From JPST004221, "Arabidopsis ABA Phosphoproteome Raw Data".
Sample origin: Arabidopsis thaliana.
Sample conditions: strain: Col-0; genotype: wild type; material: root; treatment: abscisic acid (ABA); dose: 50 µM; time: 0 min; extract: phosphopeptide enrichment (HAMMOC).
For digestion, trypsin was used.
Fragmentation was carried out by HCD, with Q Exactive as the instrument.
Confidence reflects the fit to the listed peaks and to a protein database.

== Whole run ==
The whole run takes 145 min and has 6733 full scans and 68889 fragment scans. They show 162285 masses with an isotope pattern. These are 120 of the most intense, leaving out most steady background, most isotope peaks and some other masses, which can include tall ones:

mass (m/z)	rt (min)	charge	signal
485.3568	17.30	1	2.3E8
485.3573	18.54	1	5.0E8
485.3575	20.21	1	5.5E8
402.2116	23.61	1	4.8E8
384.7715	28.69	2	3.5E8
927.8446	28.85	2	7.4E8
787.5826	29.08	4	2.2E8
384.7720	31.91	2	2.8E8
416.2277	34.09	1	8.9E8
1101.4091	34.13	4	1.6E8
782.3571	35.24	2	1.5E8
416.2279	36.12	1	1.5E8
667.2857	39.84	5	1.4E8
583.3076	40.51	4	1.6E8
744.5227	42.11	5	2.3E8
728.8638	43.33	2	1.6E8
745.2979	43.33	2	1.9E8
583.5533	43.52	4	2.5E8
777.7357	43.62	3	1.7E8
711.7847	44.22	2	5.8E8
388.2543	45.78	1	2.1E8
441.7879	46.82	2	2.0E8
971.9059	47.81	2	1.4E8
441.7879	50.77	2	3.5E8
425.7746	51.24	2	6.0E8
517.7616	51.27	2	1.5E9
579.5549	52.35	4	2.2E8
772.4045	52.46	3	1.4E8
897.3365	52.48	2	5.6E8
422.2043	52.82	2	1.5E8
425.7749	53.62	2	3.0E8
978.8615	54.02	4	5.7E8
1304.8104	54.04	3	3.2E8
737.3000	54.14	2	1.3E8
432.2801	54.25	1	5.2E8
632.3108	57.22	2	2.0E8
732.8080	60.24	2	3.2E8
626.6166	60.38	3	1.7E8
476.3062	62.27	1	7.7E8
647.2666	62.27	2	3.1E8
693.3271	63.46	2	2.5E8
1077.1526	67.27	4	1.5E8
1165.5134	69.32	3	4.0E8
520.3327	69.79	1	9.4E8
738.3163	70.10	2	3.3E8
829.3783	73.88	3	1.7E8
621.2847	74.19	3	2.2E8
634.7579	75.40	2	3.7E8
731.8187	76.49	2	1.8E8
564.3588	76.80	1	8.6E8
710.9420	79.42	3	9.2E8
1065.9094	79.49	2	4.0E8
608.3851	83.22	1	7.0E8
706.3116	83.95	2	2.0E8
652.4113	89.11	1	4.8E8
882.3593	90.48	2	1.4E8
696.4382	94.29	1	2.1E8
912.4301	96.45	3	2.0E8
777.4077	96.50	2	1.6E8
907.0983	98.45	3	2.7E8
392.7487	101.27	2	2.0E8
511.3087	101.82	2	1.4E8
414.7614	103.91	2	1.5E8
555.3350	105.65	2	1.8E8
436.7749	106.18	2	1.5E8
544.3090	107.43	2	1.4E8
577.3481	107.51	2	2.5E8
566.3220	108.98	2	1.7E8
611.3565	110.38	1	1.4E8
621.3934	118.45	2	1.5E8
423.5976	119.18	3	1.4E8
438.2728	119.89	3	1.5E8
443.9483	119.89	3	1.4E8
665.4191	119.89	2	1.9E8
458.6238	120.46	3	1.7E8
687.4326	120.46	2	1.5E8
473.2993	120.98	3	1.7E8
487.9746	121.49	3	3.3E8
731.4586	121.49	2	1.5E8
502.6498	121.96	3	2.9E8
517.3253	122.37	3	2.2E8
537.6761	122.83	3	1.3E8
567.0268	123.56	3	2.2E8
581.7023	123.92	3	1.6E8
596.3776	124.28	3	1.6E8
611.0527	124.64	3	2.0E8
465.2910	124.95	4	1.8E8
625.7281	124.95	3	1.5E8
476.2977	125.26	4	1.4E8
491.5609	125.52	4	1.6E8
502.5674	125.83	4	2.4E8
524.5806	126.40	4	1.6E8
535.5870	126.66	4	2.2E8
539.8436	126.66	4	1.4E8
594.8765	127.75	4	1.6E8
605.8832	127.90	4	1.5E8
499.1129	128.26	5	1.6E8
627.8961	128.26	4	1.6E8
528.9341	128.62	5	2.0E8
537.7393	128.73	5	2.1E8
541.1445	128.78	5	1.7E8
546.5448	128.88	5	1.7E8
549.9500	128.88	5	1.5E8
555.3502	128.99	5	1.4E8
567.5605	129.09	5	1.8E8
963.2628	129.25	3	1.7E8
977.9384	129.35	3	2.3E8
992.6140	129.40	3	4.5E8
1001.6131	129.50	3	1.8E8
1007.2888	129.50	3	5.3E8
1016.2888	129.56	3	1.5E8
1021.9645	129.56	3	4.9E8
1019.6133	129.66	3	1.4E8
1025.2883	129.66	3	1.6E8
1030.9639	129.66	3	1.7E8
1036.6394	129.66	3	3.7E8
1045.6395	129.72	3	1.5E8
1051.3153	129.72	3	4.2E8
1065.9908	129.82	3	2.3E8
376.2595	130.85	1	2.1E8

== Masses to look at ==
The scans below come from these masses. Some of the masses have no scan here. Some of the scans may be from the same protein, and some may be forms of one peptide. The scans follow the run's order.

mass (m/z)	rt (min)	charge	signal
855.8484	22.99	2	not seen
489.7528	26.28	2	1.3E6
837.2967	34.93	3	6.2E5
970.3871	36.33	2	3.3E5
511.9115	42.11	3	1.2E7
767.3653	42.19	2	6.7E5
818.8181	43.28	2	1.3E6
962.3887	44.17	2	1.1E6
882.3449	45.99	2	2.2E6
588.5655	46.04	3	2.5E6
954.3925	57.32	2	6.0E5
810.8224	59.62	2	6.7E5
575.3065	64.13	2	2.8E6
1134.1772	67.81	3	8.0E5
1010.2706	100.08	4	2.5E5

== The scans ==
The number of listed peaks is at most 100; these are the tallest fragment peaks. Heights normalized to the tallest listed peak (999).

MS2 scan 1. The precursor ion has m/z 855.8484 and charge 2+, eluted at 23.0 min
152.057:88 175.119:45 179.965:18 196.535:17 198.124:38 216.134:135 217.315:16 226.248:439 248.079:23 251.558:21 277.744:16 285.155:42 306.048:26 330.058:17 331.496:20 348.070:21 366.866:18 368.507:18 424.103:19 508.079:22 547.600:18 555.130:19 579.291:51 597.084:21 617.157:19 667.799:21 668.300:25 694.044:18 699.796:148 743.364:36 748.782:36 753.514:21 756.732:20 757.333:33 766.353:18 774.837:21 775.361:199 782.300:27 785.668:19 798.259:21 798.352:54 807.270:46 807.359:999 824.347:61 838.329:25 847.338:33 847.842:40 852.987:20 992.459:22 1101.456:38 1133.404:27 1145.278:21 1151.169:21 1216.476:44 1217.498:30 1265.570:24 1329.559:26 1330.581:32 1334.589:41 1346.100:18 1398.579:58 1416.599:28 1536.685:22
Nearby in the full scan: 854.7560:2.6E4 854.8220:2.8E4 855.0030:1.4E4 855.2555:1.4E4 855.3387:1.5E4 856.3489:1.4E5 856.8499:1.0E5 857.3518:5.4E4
Fragment ions: nothing assigned
Ranking: no peptide assigned

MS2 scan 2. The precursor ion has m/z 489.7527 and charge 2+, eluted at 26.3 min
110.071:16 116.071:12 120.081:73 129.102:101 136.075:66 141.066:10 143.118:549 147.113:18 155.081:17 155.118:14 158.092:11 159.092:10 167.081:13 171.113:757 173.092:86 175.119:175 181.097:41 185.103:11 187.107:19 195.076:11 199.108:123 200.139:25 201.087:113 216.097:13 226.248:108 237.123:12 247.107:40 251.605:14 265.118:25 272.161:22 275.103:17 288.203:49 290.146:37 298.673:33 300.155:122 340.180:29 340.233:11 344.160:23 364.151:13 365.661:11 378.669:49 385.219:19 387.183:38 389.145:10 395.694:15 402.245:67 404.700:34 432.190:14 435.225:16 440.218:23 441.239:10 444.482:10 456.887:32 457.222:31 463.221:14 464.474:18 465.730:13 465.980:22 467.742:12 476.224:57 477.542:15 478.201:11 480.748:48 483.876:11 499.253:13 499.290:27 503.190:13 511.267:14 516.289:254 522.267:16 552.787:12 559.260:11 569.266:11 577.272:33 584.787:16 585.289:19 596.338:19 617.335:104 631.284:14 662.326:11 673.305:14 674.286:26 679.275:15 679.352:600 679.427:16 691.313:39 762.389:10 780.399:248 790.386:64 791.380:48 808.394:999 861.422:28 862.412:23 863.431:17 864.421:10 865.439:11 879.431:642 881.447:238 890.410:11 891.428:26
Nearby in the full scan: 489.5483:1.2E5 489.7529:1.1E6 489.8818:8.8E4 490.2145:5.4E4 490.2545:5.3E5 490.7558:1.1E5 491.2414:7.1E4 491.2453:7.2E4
Fragment ions: 175.119 = y1, 288.203 = y2, 402.245 = y3, 516.289 = y4, 679.352 = y5, 340.180 = y5²⁺, 808.394 = y6, 404.700 = y6²⁺, 879.431 = y7, 440.218 = y7²⁺, 171.113 = b2, 300.155 = b3, 463.221 = b4, 158.092 = y1-NH3, 385.219 = y3-NH3, 662.326 = y5-NH3, 790.386 = y6-H2O, 395.694 = y6-H2O²⁺, 861.422 = y7-H2O, 862.412 = y7-NH3, 143.118 = a2, 272.161 = a3, 435.225 = a4, 480.748 = precursor-H2O²⁺, 173.092 = int AE-CO, 201.087 = int AE, 364.151 = int AEY, 136.075 = immonium Y
Ranking:
1. VAEYNNIR (0.99)
From: V-type proton ATPase subunit C (VHA-C, Q9SDS7)

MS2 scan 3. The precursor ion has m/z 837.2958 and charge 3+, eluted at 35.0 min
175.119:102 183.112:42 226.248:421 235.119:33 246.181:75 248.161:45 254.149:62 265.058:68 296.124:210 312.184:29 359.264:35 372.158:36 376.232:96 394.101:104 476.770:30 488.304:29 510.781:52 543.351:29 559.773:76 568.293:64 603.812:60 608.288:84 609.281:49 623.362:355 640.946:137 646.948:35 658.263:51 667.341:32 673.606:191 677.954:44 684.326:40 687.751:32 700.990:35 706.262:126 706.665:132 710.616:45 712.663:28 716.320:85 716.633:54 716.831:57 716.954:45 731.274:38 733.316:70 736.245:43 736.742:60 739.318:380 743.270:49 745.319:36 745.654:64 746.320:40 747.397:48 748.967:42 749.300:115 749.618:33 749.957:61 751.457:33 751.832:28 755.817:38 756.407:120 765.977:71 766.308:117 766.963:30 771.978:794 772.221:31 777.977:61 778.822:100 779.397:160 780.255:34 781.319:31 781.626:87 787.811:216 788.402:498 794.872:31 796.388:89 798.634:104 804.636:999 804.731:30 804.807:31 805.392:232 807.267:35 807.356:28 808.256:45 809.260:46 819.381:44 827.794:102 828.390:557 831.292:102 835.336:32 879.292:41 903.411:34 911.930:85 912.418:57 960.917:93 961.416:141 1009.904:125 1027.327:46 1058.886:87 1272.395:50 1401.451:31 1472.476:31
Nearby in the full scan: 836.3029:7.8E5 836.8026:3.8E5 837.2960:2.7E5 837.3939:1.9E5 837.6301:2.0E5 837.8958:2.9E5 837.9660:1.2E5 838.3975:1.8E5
Fragment ions: nothing assigned
Ranking: unidentified

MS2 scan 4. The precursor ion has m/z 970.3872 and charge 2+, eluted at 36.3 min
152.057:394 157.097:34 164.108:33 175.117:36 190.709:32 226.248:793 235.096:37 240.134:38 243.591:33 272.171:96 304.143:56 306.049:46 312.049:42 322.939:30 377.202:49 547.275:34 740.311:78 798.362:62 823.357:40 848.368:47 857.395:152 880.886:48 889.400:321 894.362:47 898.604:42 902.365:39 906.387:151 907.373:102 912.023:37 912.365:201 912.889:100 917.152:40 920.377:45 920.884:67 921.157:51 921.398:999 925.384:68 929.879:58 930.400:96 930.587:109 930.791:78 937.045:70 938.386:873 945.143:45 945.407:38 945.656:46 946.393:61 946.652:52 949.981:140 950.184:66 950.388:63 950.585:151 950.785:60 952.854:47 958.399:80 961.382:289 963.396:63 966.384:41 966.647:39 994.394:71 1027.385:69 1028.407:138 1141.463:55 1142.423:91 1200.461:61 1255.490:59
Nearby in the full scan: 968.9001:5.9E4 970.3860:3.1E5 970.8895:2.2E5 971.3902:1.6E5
Fragment ions: 377.202 = y3, 740.311 = y6, 912.365 = y8, 1027.385 = y9, 1142.423 = y10, 1255.490 = y11, 304.143 = b2, 798.362 = b6, 1028.407 = b8, 1200.461 = b10, 894.362 = y8-H2O, 921.398 = precursor-H3PO4²⁺, 938.386 = precursor-CH4SO²⁺, 961.382 = precursor-H2O²⁺
Ranking:
1. M[Oxidation]RS[Phospho]TLLDDGDESM[Oxidation]TEK (0.60)
2. M[Oxidation]RST[Phospho]LLDDGDESM[Oxidation]TEK (0.30)
Same sequence; the site is what is uncertain.
From: ABC transporter G family member 37 (ABCG37, Q9LFH0)

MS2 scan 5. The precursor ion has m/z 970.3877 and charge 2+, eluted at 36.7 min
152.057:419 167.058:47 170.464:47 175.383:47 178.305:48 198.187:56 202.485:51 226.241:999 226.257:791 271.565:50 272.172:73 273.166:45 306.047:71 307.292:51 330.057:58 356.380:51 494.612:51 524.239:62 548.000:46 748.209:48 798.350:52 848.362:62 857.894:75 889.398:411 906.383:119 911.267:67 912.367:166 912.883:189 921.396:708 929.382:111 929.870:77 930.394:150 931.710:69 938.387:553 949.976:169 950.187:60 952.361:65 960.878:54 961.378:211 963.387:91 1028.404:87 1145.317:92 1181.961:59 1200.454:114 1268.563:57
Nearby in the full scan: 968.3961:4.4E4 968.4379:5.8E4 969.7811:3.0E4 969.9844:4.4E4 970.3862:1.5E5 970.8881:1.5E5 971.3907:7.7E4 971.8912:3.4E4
Fragment ions: 524.239 = y4, 912.367 = y8, 798.350 = b6, 1028.404 = b8, 1200.454 = b10, 963.387 = y9-CH4SO, 848.362 = b15-H3PO4²⁺, 921.396 = precursor-H3PO4²⁺, 938.387 = precursor-CH4SO²⁺, 961.378 = precursor-H2O²⁺
Ranking:
1. M[Oxidation]RS[Phospho]TLLDDGDESM[Oxidation]TEK (0.55)
2. M[Oxidation]RST[Phospho]LLDDGDESM[Oxidation]TEK (0.35)
Same sequence; the site is what is uncertain.
From: ABC transporter G family member 37 (ABCG37, Q9LFH0)

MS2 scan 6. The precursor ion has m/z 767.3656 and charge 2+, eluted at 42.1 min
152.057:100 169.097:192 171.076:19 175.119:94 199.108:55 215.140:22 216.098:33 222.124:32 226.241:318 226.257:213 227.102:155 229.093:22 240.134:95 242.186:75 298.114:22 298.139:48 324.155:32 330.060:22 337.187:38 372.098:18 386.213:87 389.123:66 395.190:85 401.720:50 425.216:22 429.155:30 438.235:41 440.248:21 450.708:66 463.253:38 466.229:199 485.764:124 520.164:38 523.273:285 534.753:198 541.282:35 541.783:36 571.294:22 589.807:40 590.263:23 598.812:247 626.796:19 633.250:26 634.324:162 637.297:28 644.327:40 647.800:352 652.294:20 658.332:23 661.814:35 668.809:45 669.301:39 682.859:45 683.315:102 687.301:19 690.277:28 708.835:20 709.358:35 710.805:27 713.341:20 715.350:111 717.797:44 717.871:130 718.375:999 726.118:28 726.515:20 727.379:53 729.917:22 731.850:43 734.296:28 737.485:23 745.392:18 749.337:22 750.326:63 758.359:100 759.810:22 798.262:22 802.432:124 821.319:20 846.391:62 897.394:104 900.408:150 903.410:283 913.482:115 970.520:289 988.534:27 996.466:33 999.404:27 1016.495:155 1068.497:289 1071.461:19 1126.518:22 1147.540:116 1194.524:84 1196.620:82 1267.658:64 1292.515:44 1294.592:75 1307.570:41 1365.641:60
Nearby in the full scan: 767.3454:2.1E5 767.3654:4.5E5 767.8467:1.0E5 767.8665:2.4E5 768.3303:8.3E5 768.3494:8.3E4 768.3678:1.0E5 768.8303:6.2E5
Fragment ions: 175.119 = y1, 523.273 = y5, 690.277 = y6, 900.408 = y8, 450.708 = y8²⁺, 1068.497 = y10, 534.753 = y10²⁺, 1294.592 = y12, 647.800 = y12²⁺, 1365.641 = y13, 683.315 = y13²⁺, 731.850 = y14²⁺, 169.097 = b2, 240.134 = b3, 337.187 = b4, 466.229 = b5, 634.324 = b7, 802.432 = y8-H3PO4, 401.720 = y8-H3PO4²⁺, 970.520 = y10-H3PO4, 485.764 = y10-H3PO4²⁺, 590.263 = y11-H2O²⁺, 1196.620 = y12-H3PO4, 598.812 = y12-H3PO4²⁺, 1267.658 = y13-H3PO4, 682.859 = y14-H3PO4²⁺, 222.124 = b3-H2O, 913.482 = b10-H3PO4, 438.235 = a5, 718.375 = precursor-H3PO4²⁺, 758.359 = precursor-H2O²⁺, 199.108 = int PE-CO, 227.102 = int PE, 298.139 = int APE, 324.155 = int PEP, 395.190 = int PAPE
Ranking:
1. APAPEPAPLS[Phospho]PGGHR (0.99)
From: Uncharacterized protein At3g60930, chloroplastic (At3g60930, Q9LEX8)
Probably co-isolated: NNC[Carbamidomethyl]MLGMGSGQPNR, 2+, precursor 768.33. Ions: 229.093 = b2, 386.213 = y3, 389.123 = b3, 520.164 = b4, 571.294 = y5, 633.250 = b5, 715.350 = y7, 846.391 = y8, 903.410 = y9, 1016.495 = y10, 1147.540 = y11, 1307.570 = y12

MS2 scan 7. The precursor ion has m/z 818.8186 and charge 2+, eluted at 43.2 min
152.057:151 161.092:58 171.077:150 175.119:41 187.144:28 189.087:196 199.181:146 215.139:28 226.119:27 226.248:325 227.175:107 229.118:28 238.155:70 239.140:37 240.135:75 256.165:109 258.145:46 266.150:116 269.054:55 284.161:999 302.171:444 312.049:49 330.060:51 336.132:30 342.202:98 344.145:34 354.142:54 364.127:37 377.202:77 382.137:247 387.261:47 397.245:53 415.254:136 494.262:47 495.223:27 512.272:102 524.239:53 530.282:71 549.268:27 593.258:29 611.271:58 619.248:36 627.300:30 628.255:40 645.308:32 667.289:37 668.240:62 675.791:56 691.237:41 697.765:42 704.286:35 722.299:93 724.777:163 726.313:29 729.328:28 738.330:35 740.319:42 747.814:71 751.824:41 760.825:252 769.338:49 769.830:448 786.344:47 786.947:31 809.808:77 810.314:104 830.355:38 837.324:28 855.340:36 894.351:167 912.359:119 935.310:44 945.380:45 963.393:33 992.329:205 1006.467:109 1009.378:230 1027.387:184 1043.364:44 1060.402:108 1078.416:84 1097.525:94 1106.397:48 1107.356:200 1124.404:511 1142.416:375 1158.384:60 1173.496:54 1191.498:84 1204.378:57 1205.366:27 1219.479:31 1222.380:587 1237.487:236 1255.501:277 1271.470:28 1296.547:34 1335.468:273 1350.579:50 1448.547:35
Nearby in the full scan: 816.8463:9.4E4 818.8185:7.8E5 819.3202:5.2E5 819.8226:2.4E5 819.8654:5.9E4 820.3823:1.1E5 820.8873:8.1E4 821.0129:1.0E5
Fragment ions: 377.202 = y3, 524.239 = y4, 691.237 = y5, 935.310 = y7, 992.329 = y8, 1107.356 = y9, 1222.380 = y10, 1335.468 = y11, 668.240 = y11²⁺, 1448.547 = y12, 724.777 = y12²⁺, 189.087 = b2, 302.171 = b3, 415.254 = b4, 530.282 = b5, 645.308 = b6, 258.145 = y2-H2O, 593.258 = y5-H3PO4, 722.299 = y6-H3PO4, 837.324 = y7-H3PO4, 894.351 = y8-H3PO4, 1009.378 = y9-H3PO4, 1124.404 = y10-H3PO4, 1158.384 = y10-CH4SO, 1204.378 = y10-H2O, 1205.366 = y10-NH3, 1237.487 = y11-H3PO4, 1271.470 = y11-CH4SO, 619.248 = y11-H3PO4²⁺, 1350.579 = y12-H3PO4, 675.791 = y12-H3PO4²⁺, 726.313 = y13-H3PO4²⁺, 171.077 = b2-H2O, 284.161 = b3-H2O, 397.245 = b4-H2O, 512.272 = b5-H2O, 627.300 = b6-H2O, 161.092 = a2, 387.261 = a4, 769.830 = precursor-H3PO4²⁺, 809.808 = precursor-H2O²⁺, 810.314 = precursor-NH3²⁺, 187.144 = int TL-CO, 199.181 = int LL-CO, 215.139 = int TL, 227.175 = int LL, 229.118 = int LD, 342.202 = int LLD, 344.145 = int LDD
Ranking:
1. STLLDDGDES[Phospho]M[Oxidation]TEK (0.99)
From: ABC transporter G family member 37 (ABCG37, Q9LFH0)

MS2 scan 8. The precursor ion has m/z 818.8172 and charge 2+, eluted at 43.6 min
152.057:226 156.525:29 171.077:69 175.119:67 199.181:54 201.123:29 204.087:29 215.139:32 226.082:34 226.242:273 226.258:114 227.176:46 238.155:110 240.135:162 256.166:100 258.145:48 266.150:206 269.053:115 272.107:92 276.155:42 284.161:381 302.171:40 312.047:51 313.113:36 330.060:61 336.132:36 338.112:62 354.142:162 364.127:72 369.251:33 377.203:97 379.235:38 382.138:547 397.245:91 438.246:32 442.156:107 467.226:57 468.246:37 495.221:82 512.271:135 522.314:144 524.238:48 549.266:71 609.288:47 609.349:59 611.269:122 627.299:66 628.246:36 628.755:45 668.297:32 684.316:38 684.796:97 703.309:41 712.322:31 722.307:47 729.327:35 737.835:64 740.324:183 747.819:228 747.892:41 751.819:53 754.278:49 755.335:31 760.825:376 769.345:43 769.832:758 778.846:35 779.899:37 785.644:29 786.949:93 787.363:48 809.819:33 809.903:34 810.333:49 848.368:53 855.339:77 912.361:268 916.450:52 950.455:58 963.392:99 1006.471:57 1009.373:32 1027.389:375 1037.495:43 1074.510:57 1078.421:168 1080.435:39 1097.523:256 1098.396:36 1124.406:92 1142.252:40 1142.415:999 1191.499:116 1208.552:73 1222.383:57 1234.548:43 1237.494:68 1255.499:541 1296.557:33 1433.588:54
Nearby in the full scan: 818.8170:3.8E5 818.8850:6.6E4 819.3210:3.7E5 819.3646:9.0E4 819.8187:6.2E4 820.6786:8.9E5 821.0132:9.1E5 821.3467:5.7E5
Fragment ions: 276.155 = y2, 377.203 = y3, 524.238 = y4, 611.269 = y5, 855.339 = y7, 912.361 = y8, 1027.389 = y9, 1142.415 = y10, 1255.499 = y11, 684.796 = y12²⁺, 269.053 = b2, 382.138 = b3, 495.221 = b4, 258.145 = y2-H2O, 722.307 = y6-H2O, 848.368 = y8-CH4SO, 963.392 = y9-CH4SO, 1009.373 = y9-H2O, 1078.421 = y10-CH4SO, 1124.406 = y10-H2O, 1191.499 = y11-CH4SO, 1237.494 = y11-H2O, 171.077 = b2-H3PO4, 284.161 = b3-H3PO4, 364.127 = b3-H2O, 397.245 = b4-H3PO4, 512.271 = b5-H3PO4, 627.299 = b6-H3PO4, 684.316 = b7-H3PO4, 354.142 = a3, 467.226 = a4, 769.832 = precursor-H3PO4²⁺, 809.819 = precursor-H2O²⁺, 199.181 = int LL-CO, 215.139 = int TL, 227.176 = int LL
Ranking:
1. S[Phospho]TLLDDGDESM[Oxidation]TEK (0.70)
2. ST[Phospho]LLDDGDESM[Oxidation]TEK (0.30)
Same sequence; the site is what is uncertain.
From: ABC transporter G family member 37 (ABCG37, Q9LFH0)

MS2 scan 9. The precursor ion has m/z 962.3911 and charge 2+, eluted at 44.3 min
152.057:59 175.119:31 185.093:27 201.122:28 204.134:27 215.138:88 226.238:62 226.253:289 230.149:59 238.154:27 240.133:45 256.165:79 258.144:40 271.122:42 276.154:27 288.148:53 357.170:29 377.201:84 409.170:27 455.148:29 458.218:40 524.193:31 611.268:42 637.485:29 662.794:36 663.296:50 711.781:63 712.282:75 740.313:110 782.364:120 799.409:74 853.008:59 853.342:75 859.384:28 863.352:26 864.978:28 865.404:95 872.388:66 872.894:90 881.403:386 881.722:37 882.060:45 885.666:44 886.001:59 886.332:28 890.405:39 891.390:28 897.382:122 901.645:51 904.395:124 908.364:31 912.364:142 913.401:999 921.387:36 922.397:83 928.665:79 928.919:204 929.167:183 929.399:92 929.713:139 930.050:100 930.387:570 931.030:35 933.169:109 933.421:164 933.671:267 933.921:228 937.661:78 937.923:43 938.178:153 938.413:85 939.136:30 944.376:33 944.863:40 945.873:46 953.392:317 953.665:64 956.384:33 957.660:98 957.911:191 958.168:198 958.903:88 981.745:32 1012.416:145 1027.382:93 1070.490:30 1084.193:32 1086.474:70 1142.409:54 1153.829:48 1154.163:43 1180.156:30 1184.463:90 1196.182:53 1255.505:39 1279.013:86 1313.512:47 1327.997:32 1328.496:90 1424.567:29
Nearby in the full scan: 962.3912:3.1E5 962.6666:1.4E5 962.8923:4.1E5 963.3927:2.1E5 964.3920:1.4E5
Fragment ions: 276.154 = y2, 377.201 = y3, 611.268 = y5, 740.313 = y6, 912.364 = y8, 1027.382 = y9, 1142.409 = y10, 1255.505 = y11, 288.148 = b2, 455.148 = b3, 782.364 = b6, 897.382 = b7, 1012.416 = b8, 1184.463 = b10, 1313.512 = b11, 258.144 = y2-H2O, 271.122 = b2-NH3, 357.170 = b3-H3PO4, 458.218 = b4-H3PO4, 799.409 = b7-H3PO4, 1086.474 = b10-H3PO4, 913.401 = precursor-H3PO4²⁺, 930.387 = precursor-CH4SO²⁺, 953.392 = precursor-H2O²⁺
Ranking:
1. MRS[Phospho]TLLDDGDESM[Oxidation]TEK (0.80)
2. MRST[Phospho]LLDDGDESM[Oxidation]TEK (0.15)
Same sequence; the site is what is uncertain.
From: ABC transporter G family member 37 (ABCG37, Q9LFH0)

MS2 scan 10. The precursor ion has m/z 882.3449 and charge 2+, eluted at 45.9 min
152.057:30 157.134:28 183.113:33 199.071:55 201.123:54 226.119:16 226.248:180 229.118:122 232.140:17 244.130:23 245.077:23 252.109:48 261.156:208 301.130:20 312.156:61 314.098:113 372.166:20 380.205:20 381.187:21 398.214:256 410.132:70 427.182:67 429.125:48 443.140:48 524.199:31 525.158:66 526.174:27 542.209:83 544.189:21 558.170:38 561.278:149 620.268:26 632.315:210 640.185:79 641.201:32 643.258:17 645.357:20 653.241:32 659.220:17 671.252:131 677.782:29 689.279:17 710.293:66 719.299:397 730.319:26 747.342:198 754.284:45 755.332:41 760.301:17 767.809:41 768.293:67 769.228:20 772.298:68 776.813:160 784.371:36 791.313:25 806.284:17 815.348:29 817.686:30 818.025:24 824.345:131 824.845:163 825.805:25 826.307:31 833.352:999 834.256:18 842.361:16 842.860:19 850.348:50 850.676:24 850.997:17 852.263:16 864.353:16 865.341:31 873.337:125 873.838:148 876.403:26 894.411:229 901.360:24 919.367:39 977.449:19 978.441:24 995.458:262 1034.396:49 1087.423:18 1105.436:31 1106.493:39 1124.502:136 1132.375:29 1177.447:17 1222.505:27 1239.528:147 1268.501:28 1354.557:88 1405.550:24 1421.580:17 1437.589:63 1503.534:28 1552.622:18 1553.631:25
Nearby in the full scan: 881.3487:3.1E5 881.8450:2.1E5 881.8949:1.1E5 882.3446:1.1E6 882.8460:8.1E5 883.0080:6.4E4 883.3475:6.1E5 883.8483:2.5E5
Fragment ions: 261.156 = y2, 398.214 = y3, 561.278 = y4, 632.315 = y5, 747.342 = y6, 894.411 = y7, 995.458 = y8, 1124.502 = y9, 1239.528 = y10, 620.268 = y10²⁺, 1354.557 = y11, 677.782 = y11²⁺, 768.293 = y12²⁺, 825.805 = y13²⁺, 229.118 = b2, 410.132 = b3, 525.158 = b4, 640.185 = b5, 769.228 = b6, 1132.375 = b9, 1503.534 = b12, 244.130 = y2-NH3, 380.205 = y3-H2O, 381.187 = y3-NH3, 730.319 = y6-NH3, 876.403 = y7-H2O, 977.449 = y8-H2O, 978.441 = y8-NH3, 1106.493 = y9-H2O, 1222.505 = y10-NH3, 1437.589 = y12-H3PO4, 719.299 = y12-H3PO4²⁺, 1552.622 = y13-H3PO4, 776.813 = y13-H3PO4²⁺, 312.156 = b3-H3PO4, 427.182 = b4-H3PO4, 542.209 = b5-H3PO4, 671.252 = b6-H3PO4, 772.298 = b7-H3PO4, 852.263 = b7-H2O, 919.367 = b8-H3PO4, 1034.396 = b9-H3PO4, 1105.436 = b10-H3PO4, 1268.501 = b11-H3PO4, 1405.550 = b12-H3PO4, 760.301 = b13-H3PO4²⁺, 201.123 = a2, 833.352 = precursor-H3PO4²⁺, 873.337 = precursor-H2O²⁺, 873.838 = precursor-NH3²⁺, 245.077 = int DE, 252.109 = int HN, 301.130 = int YH, 372.166 = int AYH, 826.307 = y13²⁺ isotope, 1553.631 = y13-H3PO4 isotope
Ranking:
1. LDT[Phospho]DDETFDAYHNK (0.99)
From: Leucine-rich repeat (LRR) family protein (At5g22320, A0A5S9Y680)

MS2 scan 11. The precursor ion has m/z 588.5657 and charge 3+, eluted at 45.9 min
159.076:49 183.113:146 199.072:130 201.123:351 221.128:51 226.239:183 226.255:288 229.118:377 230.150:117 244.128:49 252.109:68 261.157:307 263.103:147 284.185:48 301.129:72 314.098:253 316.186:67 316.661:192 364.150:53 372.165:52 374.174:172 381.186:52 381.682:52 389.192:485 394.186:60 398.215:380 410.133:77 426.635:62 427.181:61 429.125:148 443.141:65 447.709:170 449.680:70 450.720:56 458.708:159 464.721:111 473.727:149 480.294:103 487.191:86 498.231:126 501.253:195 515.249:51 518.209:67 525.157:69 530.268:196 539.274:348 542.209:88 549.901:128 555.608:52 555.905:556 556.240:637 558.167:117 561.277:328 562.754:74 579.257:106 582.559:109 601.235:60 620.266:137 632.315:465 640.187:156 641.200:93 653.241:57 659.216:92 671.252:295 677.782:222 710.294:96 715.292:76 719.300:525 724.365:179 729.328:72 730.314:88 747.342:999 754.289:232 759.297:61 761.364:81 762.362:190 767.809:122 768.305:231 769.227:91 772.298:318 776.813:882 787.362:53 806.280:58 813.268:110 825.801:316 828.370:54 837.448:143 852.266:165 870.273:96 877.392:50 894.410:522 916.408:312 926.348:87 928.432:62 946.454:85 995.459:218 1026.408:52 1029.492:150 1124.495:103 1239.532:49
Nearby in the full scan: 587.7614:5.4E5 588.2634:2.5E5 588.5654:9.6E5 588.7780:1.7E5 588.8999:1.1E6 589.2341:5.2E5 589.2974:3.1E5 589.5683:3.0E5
Same neutral mass as scan 10, in a different charge state and at about the same time. The peaks in common include scan 10's y6, y7, y8, y9, y10, y10²⁺, y11²⁺ and y13²⁺.
Fragment ions: 261.157 = y2, 398.215 = y3, 561.277 = y4, 632.315 = y5, 316.661 = y5²⁺, 747.342 = y6, 374.174 = y6²⁺, 894.410 = y7, 447.709 = y7²⁺, 995.459 = y8, 498.231 = y8²⁺, 1124.495 = y9, 562.754 = y9²⁺, 1239.532 = y10, 620.266 = y10²⁺, 677.782 = y11²⁺, 825.801 = y13²⁺, 229.118 = b2, 410.133 = b3, 525.157 = b4, 640.187 = b5, 769.227 = b6, 870.273 = b7, 244.128 = y2-NH3, 381.186 = y3-NH3, 729.328 = y6-H2O, 730.314 = y6-NH3, 719.300 = y12-H3PO4²⁺, 776.813 = y13-H3PO4²⁺, 427.181 = b4-H3PO4, 542.209 = b5-H3PO4, 671.252 = b6-H3PO4, 772.298 = b7-H3PO4, 852.266 = b7-H2O, 201.123 = a2, 555.905 = precursor-H3PO4³⁺, 582.559 = precursor-H2O³⁺, 252.109 = int HN, 263.103 = int FD, 301.129 = int YH, 364.150 = int TFD, 372.165 = int AYH, 487.191 = int DAYH, 556.240 = precursor-H3PO4³⁺ isotope
Ranking:
1. LDT[Phospho]DDETFDAYHNK (0.99)
From: Leucine-rich repeat (LRR) family protein (At5g22320, A0A5S9Y680)

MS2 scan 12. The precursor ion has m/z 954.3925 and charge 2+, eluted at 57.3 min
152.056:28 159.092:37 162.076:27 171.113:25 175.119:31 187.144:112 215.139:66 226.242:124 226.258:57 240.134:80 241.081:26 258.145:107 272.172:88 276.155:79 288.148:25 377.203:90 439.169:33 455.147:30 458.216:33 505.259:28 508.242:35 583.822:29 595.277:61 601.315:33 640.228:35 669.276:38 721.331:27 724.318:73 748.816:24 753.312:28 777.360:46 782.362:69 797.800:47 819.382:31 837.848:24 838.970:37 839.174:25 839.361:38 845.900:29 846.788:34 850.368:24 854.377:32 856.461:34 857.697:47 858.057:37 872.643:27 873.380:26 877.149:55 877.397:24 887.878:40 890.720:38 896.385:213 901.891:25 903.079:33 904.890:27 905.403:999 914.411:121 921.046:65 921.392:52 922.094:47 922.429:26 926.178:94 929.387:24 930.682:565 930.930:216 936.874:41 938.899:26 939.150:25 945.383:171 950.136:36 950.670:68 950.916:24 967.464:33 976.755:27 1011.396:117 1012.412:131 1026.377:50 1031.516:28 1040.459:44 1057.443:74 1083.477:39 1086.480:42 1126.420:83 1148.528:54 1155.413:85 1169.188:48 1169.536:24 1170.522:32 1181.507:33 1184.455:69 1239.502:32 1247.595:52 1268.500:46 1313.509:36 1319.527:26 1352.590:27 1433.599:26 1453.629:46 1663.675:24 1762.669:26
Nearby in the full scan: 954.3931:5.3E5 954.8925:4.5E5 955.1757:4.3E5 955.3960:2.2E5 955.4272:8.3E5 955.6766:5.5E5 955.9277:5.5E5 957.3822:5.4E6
Fragment ions: 276.155 = y2, 377.203 = y3, 508.242 = y4, 595.277 = y5, 724.318 = y6, 1011.396 = y9, 1126.420 = y10, 1239.502 = y11, 1352.590 = y12, 1453.629 = y13, 288.148 = b2, 455.147 = b3, 669.276 = b5, 782.362 = b6, 1012.412 = b8, 1184.455 = b10, 1313.509 = b11, 258.145 = y2-H2O, 458.216 = b4-H3PO4, 1086.480 = b10-H3PO4, 1433.599 = b13-H3PO4, 1663.675 = b15-H3PO4, 905.403 = precursor-H3PO4²⁺, 945.383 = precursor-H2O²⁺
Ranking:
1. MRS[Phospho]TLLDDGDESMTEK (0.95)
From: ABC transporter G family member 37 (ABCG37, Q9LFH0)

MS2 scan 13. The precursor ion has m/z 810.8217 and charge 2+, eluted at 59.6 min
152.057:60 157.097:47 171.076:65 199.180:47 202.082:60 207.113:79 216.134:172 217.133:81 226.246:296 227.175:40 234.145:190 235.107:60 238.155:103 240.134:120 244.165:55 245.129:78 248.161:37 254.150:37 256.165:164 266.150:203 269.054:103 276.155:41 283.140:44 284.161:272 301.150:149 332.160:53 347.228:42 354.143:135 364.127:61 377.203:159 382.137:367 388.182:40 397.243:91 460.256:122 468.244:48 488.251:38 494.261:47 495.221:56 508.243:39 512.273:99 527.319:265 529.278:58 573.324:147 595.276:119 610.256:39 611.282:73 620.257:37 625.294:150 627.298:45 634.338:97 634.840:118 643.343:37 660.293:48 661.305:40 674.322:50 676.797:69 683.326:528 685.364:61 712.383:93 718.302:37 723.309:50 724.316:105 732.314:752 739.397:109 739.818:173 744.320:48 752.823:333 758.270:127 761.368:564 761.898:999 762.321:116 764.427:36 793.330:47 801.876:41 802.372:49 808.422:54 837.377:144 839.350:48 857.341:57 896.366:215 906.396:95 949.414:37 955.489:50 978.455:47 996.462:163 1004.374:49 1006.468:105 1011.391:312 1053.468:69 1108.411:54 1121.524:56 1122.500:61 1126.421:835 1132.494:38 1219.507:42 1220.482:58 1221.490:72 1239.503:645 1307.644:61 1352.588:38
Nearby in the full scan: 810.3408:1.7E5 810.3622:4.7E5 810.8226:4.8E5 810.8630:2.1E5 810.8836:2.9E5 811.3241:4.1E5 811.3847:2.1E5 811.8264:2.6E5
Compared with scan 12, this peptide measures about 287.14 Da lighter. Recurring here: that scan's y3, y4, y5, y6, y9, y10, y11 and y12. Moved by the same mass: scan 12's b5 to 382.137 (b3 here), b6 to 495.221 (b4 here).
Fragment ions: 276.155 = y2, 377.203 = y3, 508.243 = y4, 595.276 = y5, 724.316 = y6, 839.350 = y7, 896.366 = y8, 1011.391 = y9, 1126.421 = y10, 1239.503 = y11, 620.257 = y11²⁺, 1352.588 = y12, 676.797 = y12²⁺, 269.054 = b2, 382.137 = b3, 495.221 = b4, 1108.411 = y10-H2O, 1221.490 = y11-H2O, 171.076 = b2-H3PO4, 284.161 = b3-H3PO4, 364.127 = b3-H2O, 397.243 = b4-H3PO4, 512.273 = b5-H3PO4, 627.298 = b6-H3PO4, 354.143 = a3
Ranking:
1. S[Phospho]TLLDDGDESMTEK (0.90)
2. ST[Phospho]LLDDGDESMTEK (0.10)
Same sequence; the site is what is uncertain.
From: ABC transporter G family member 37 (ABCG37, Q9LFH0)

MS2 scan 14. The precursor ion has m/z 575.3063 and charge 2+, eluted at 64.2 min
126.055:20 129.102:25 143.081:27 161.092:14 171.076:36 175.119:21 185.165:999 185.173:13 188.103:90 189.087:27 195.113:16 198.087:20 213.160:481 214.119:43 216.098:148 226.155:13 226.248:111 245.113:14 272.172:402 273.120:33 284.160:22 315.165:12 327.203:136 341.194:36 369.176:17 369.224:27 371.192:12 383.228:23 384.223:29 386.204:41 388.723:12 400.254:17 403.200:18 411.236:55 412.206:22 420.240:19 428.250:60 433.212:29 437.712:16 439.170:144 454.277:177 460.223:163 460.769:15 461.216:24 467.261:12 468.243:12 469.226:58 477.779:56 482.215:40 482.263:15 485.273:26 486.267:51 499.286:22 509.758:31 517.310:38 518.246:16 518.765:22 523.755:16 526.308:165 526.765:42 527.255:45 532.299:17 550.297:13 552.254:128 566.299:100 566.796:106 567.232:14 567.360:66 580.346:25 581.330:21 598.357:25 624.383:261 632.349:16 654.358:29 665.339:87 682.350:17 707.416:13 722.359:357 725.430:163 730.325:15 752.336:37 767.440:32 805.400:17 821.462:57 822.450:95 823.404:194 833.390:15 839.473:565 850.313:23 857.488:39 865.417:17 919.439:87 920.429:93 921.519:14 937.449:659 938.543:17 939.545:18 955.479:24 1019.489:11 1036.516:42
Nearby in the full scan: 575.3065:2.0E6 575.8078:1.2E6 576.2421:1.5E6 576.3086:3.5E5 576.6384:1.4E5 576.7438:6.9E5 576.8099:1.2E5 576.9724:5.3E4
Fragment ions: 175.119 = y1, 272.172 = y2, 439.170 = y3, 552.254 = y4, 665.339 = y5, 722.359 = y6, 823.404 = y7, 412.206 = y7²⁺, 937.449 = y8, 469.226 = y8²⁺, 1036.516 = y9, 518.765 = y9²⁺, 213.160 = b2, 327.203 = b3, 428.250 = b4, 485.273 = b5, 598.357 = b6, 341.194 = y3-H3PO4, 454.277 = y4-H3PO4, 567.360 = y5-H3PO4, 624.383 = y6-H3PO4, 725.430 = y7-H3PO4, 805.400 = y7-H2O, 403.200 = y7-H2O²⁺, 839.473 = y8-H3PO4, 919.439 = y8-H2O, 920.429 = y8-NH3, 420.240 = y8-H3PO4²⁺, 460.223 = y8-H2O²⁺, 938.543 = y9-H3PO4, 1019.489 = y9-NH3, 509.758 = y9-H2O²⁺, 467.261 = b5-H2O, 468.243 = b5-NH3, 580.346 = b6-H2O, 581.330 = b6-NH3, 185.165 = a2, 400.254 = a4, 566.299 = precursor-H2O²⁺, 566.796 = precursor-NH3²⁺, 188.103 = int NT-CO, 198.087 = int NT-H2O, 214.119 = int VN, 216.098 = int NT, 273.120 = int NTG, 315.165 = int VNT, 386.204 = int NTGL, 939.545 = y9-H3PO4 isotope
Ranking:
1. LVNTGLIS[Phospho]PR (0.99)
From: Uncharacterized protein At3g60930, chloroplastic (At3g60930, Q9LEX8)

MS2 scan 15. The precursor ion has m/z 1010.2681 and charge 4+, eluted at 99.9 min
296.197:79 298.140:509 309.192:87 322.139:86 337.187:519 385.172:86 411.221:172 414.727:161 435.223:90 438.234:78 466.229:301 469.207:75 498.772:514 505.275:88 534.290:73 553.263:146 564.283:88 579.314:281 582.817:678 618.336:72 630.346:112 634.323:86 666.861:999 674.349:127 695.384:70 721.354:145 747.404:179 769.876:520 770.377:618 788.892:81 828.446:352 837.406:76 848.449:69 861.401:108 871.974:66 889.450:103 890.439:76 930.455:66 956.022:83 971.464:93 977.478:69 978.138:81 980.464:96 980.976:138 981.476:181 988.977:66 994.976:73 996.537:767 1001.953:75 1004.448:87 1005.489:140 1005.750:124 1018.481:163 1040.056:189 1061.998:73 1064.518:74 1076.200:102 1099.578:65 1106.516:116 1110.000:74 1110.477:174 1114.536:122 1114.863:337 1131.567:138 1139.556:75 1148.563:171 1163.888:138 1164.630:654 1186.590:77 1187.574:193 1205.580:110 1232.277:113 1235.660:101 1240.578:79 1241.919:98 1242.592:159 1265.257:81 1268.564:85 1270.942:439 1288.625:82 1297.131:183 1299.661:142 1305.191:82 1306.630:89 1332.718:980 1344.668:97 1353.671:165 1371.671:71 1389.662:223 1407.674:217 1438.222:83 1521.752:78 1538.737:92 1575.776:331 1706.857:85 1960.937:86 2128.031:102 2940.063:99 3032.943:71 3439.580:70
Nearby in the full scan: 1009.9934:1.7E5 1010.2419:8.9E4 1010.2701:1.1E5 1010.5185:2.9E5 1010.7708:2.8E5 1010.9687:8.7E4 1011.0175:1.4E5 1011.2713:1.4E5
Fragment ions: 630.346 = y6, 828.446 = y8, 414.727 = y8²⁺, 996.537 = y10, 498.772 = y10²⁺, 534.290 = y11²⁺, 1164.630 = y12, 582.817 = y12²⁺, 1235.660 = y13, 618.336 = y13²⁺, 1332.718 = y14, 666.861 = y14²⁺, 871.974 = y18²⁺, 956.022 = y20²⁺, 1040.056 = y22²⁺, 1106.516 = b10, 1205.580 = b11, 1306.630 = b12, 1407.674 = b13, 1575.776 = b15, 980.464 = b19²⁺, 2128.031 = b21, 1064.518 = b21²⁺, 1148.563 = b23²⁺, 1297.131 = b26²⁺, 1353.671 = b27²⁺, 1521.752 = b31²⁺, 1187.574 = b11-H2O, 1288.625 = b12-H2O, 1389.662 = b13-H2O, 971.464 = b19-H2O²⁺, 1099.578 = b23-H3PO4²⁺, 1139.556 = b23-H2O²⁺, 1344.668 = b27-H2O²⁺, 1005.750 = precursor-H2O⁴⁺, 298.140 = int PAE, 337.187 = int PAPA, 385.172 = int ESPA, 411.221 = int PAEI, 466.229 = int PAPAE, 505.275 = int PAPAPA, 553.263 = int PAPADT, 579.314 = int PAPAEI
Ranking:
1. IALES[Phospho]ESPAKVTTPAPADTPAPAPAEIPAPAPAPTPADVTK (0.90)

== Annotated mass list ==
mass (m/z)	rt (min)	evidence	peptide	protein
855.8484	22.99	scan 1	unlabelled	-
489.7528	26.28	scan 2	VAEYNNIR	VHA-C
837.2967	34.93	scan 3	unlabelled	-
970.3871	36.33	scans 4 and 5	M[Oxidation]RS[Phospho]TLLDDGDESM[Oxidation]TEK (site uncertain)	ABCG37
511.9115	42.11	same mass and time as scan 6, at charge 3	APAPEPAPLS[Phospho]PGGHR	At3g60930
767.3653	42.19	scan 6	APAPEPAPLS[Phospho]PGGHR	At3g60930
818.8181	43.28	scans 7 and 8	STLLDDGDES[Phospho]M[Oxidation]TEK	ABCG37
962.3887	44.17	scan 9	MRS[Phospho]TLLDDGDESM[Oxidation]TEK (site uncertain)	ABCG37
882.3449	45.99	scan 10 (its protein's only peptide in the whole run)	LDT[Phospho]DDETFDAYHNK	Leucine-rich repeat (LRR) family protein (A0A5S9Y680) (rests on one peptide)
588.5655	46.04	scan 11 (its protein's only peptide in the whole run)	LDT[Phospho]DDETFDAYHNK	Leucine-rich repeat (LRR) family protein (A0A5S9Y680) (rests on one peptide)
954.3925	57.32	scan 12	MRS[Phospho]TLLDDGDESMTEK	ABCG37
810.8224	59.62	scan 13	S[Phospho]TLLDDGDESMTEK (site uncertain)	ABCG37
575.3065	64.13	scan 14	LVNTGLIS[Phospho]PR	At3g60930
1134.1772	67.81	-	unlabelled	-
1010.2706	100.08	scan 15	IALES[Phospho]ESPAKVTTPAPADTPAPAPAEIPAPAPAPTPADVTK	-

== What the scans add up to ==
- Scans 4, 5, 7, 8, 9, 12 and 13: 2 peptides of ABC transporter G family member 37 (ABCG37, Q9LFH0). These scans cover residues 73-88 of its 1450 residues.
- Scans 6 and 14: 2 peptides of Uncharacterized protein At3g60930, chloroplastic (At3g60930, Q9LEX8). These scans cover residues 414-423 and 753-767 of its 798 residues.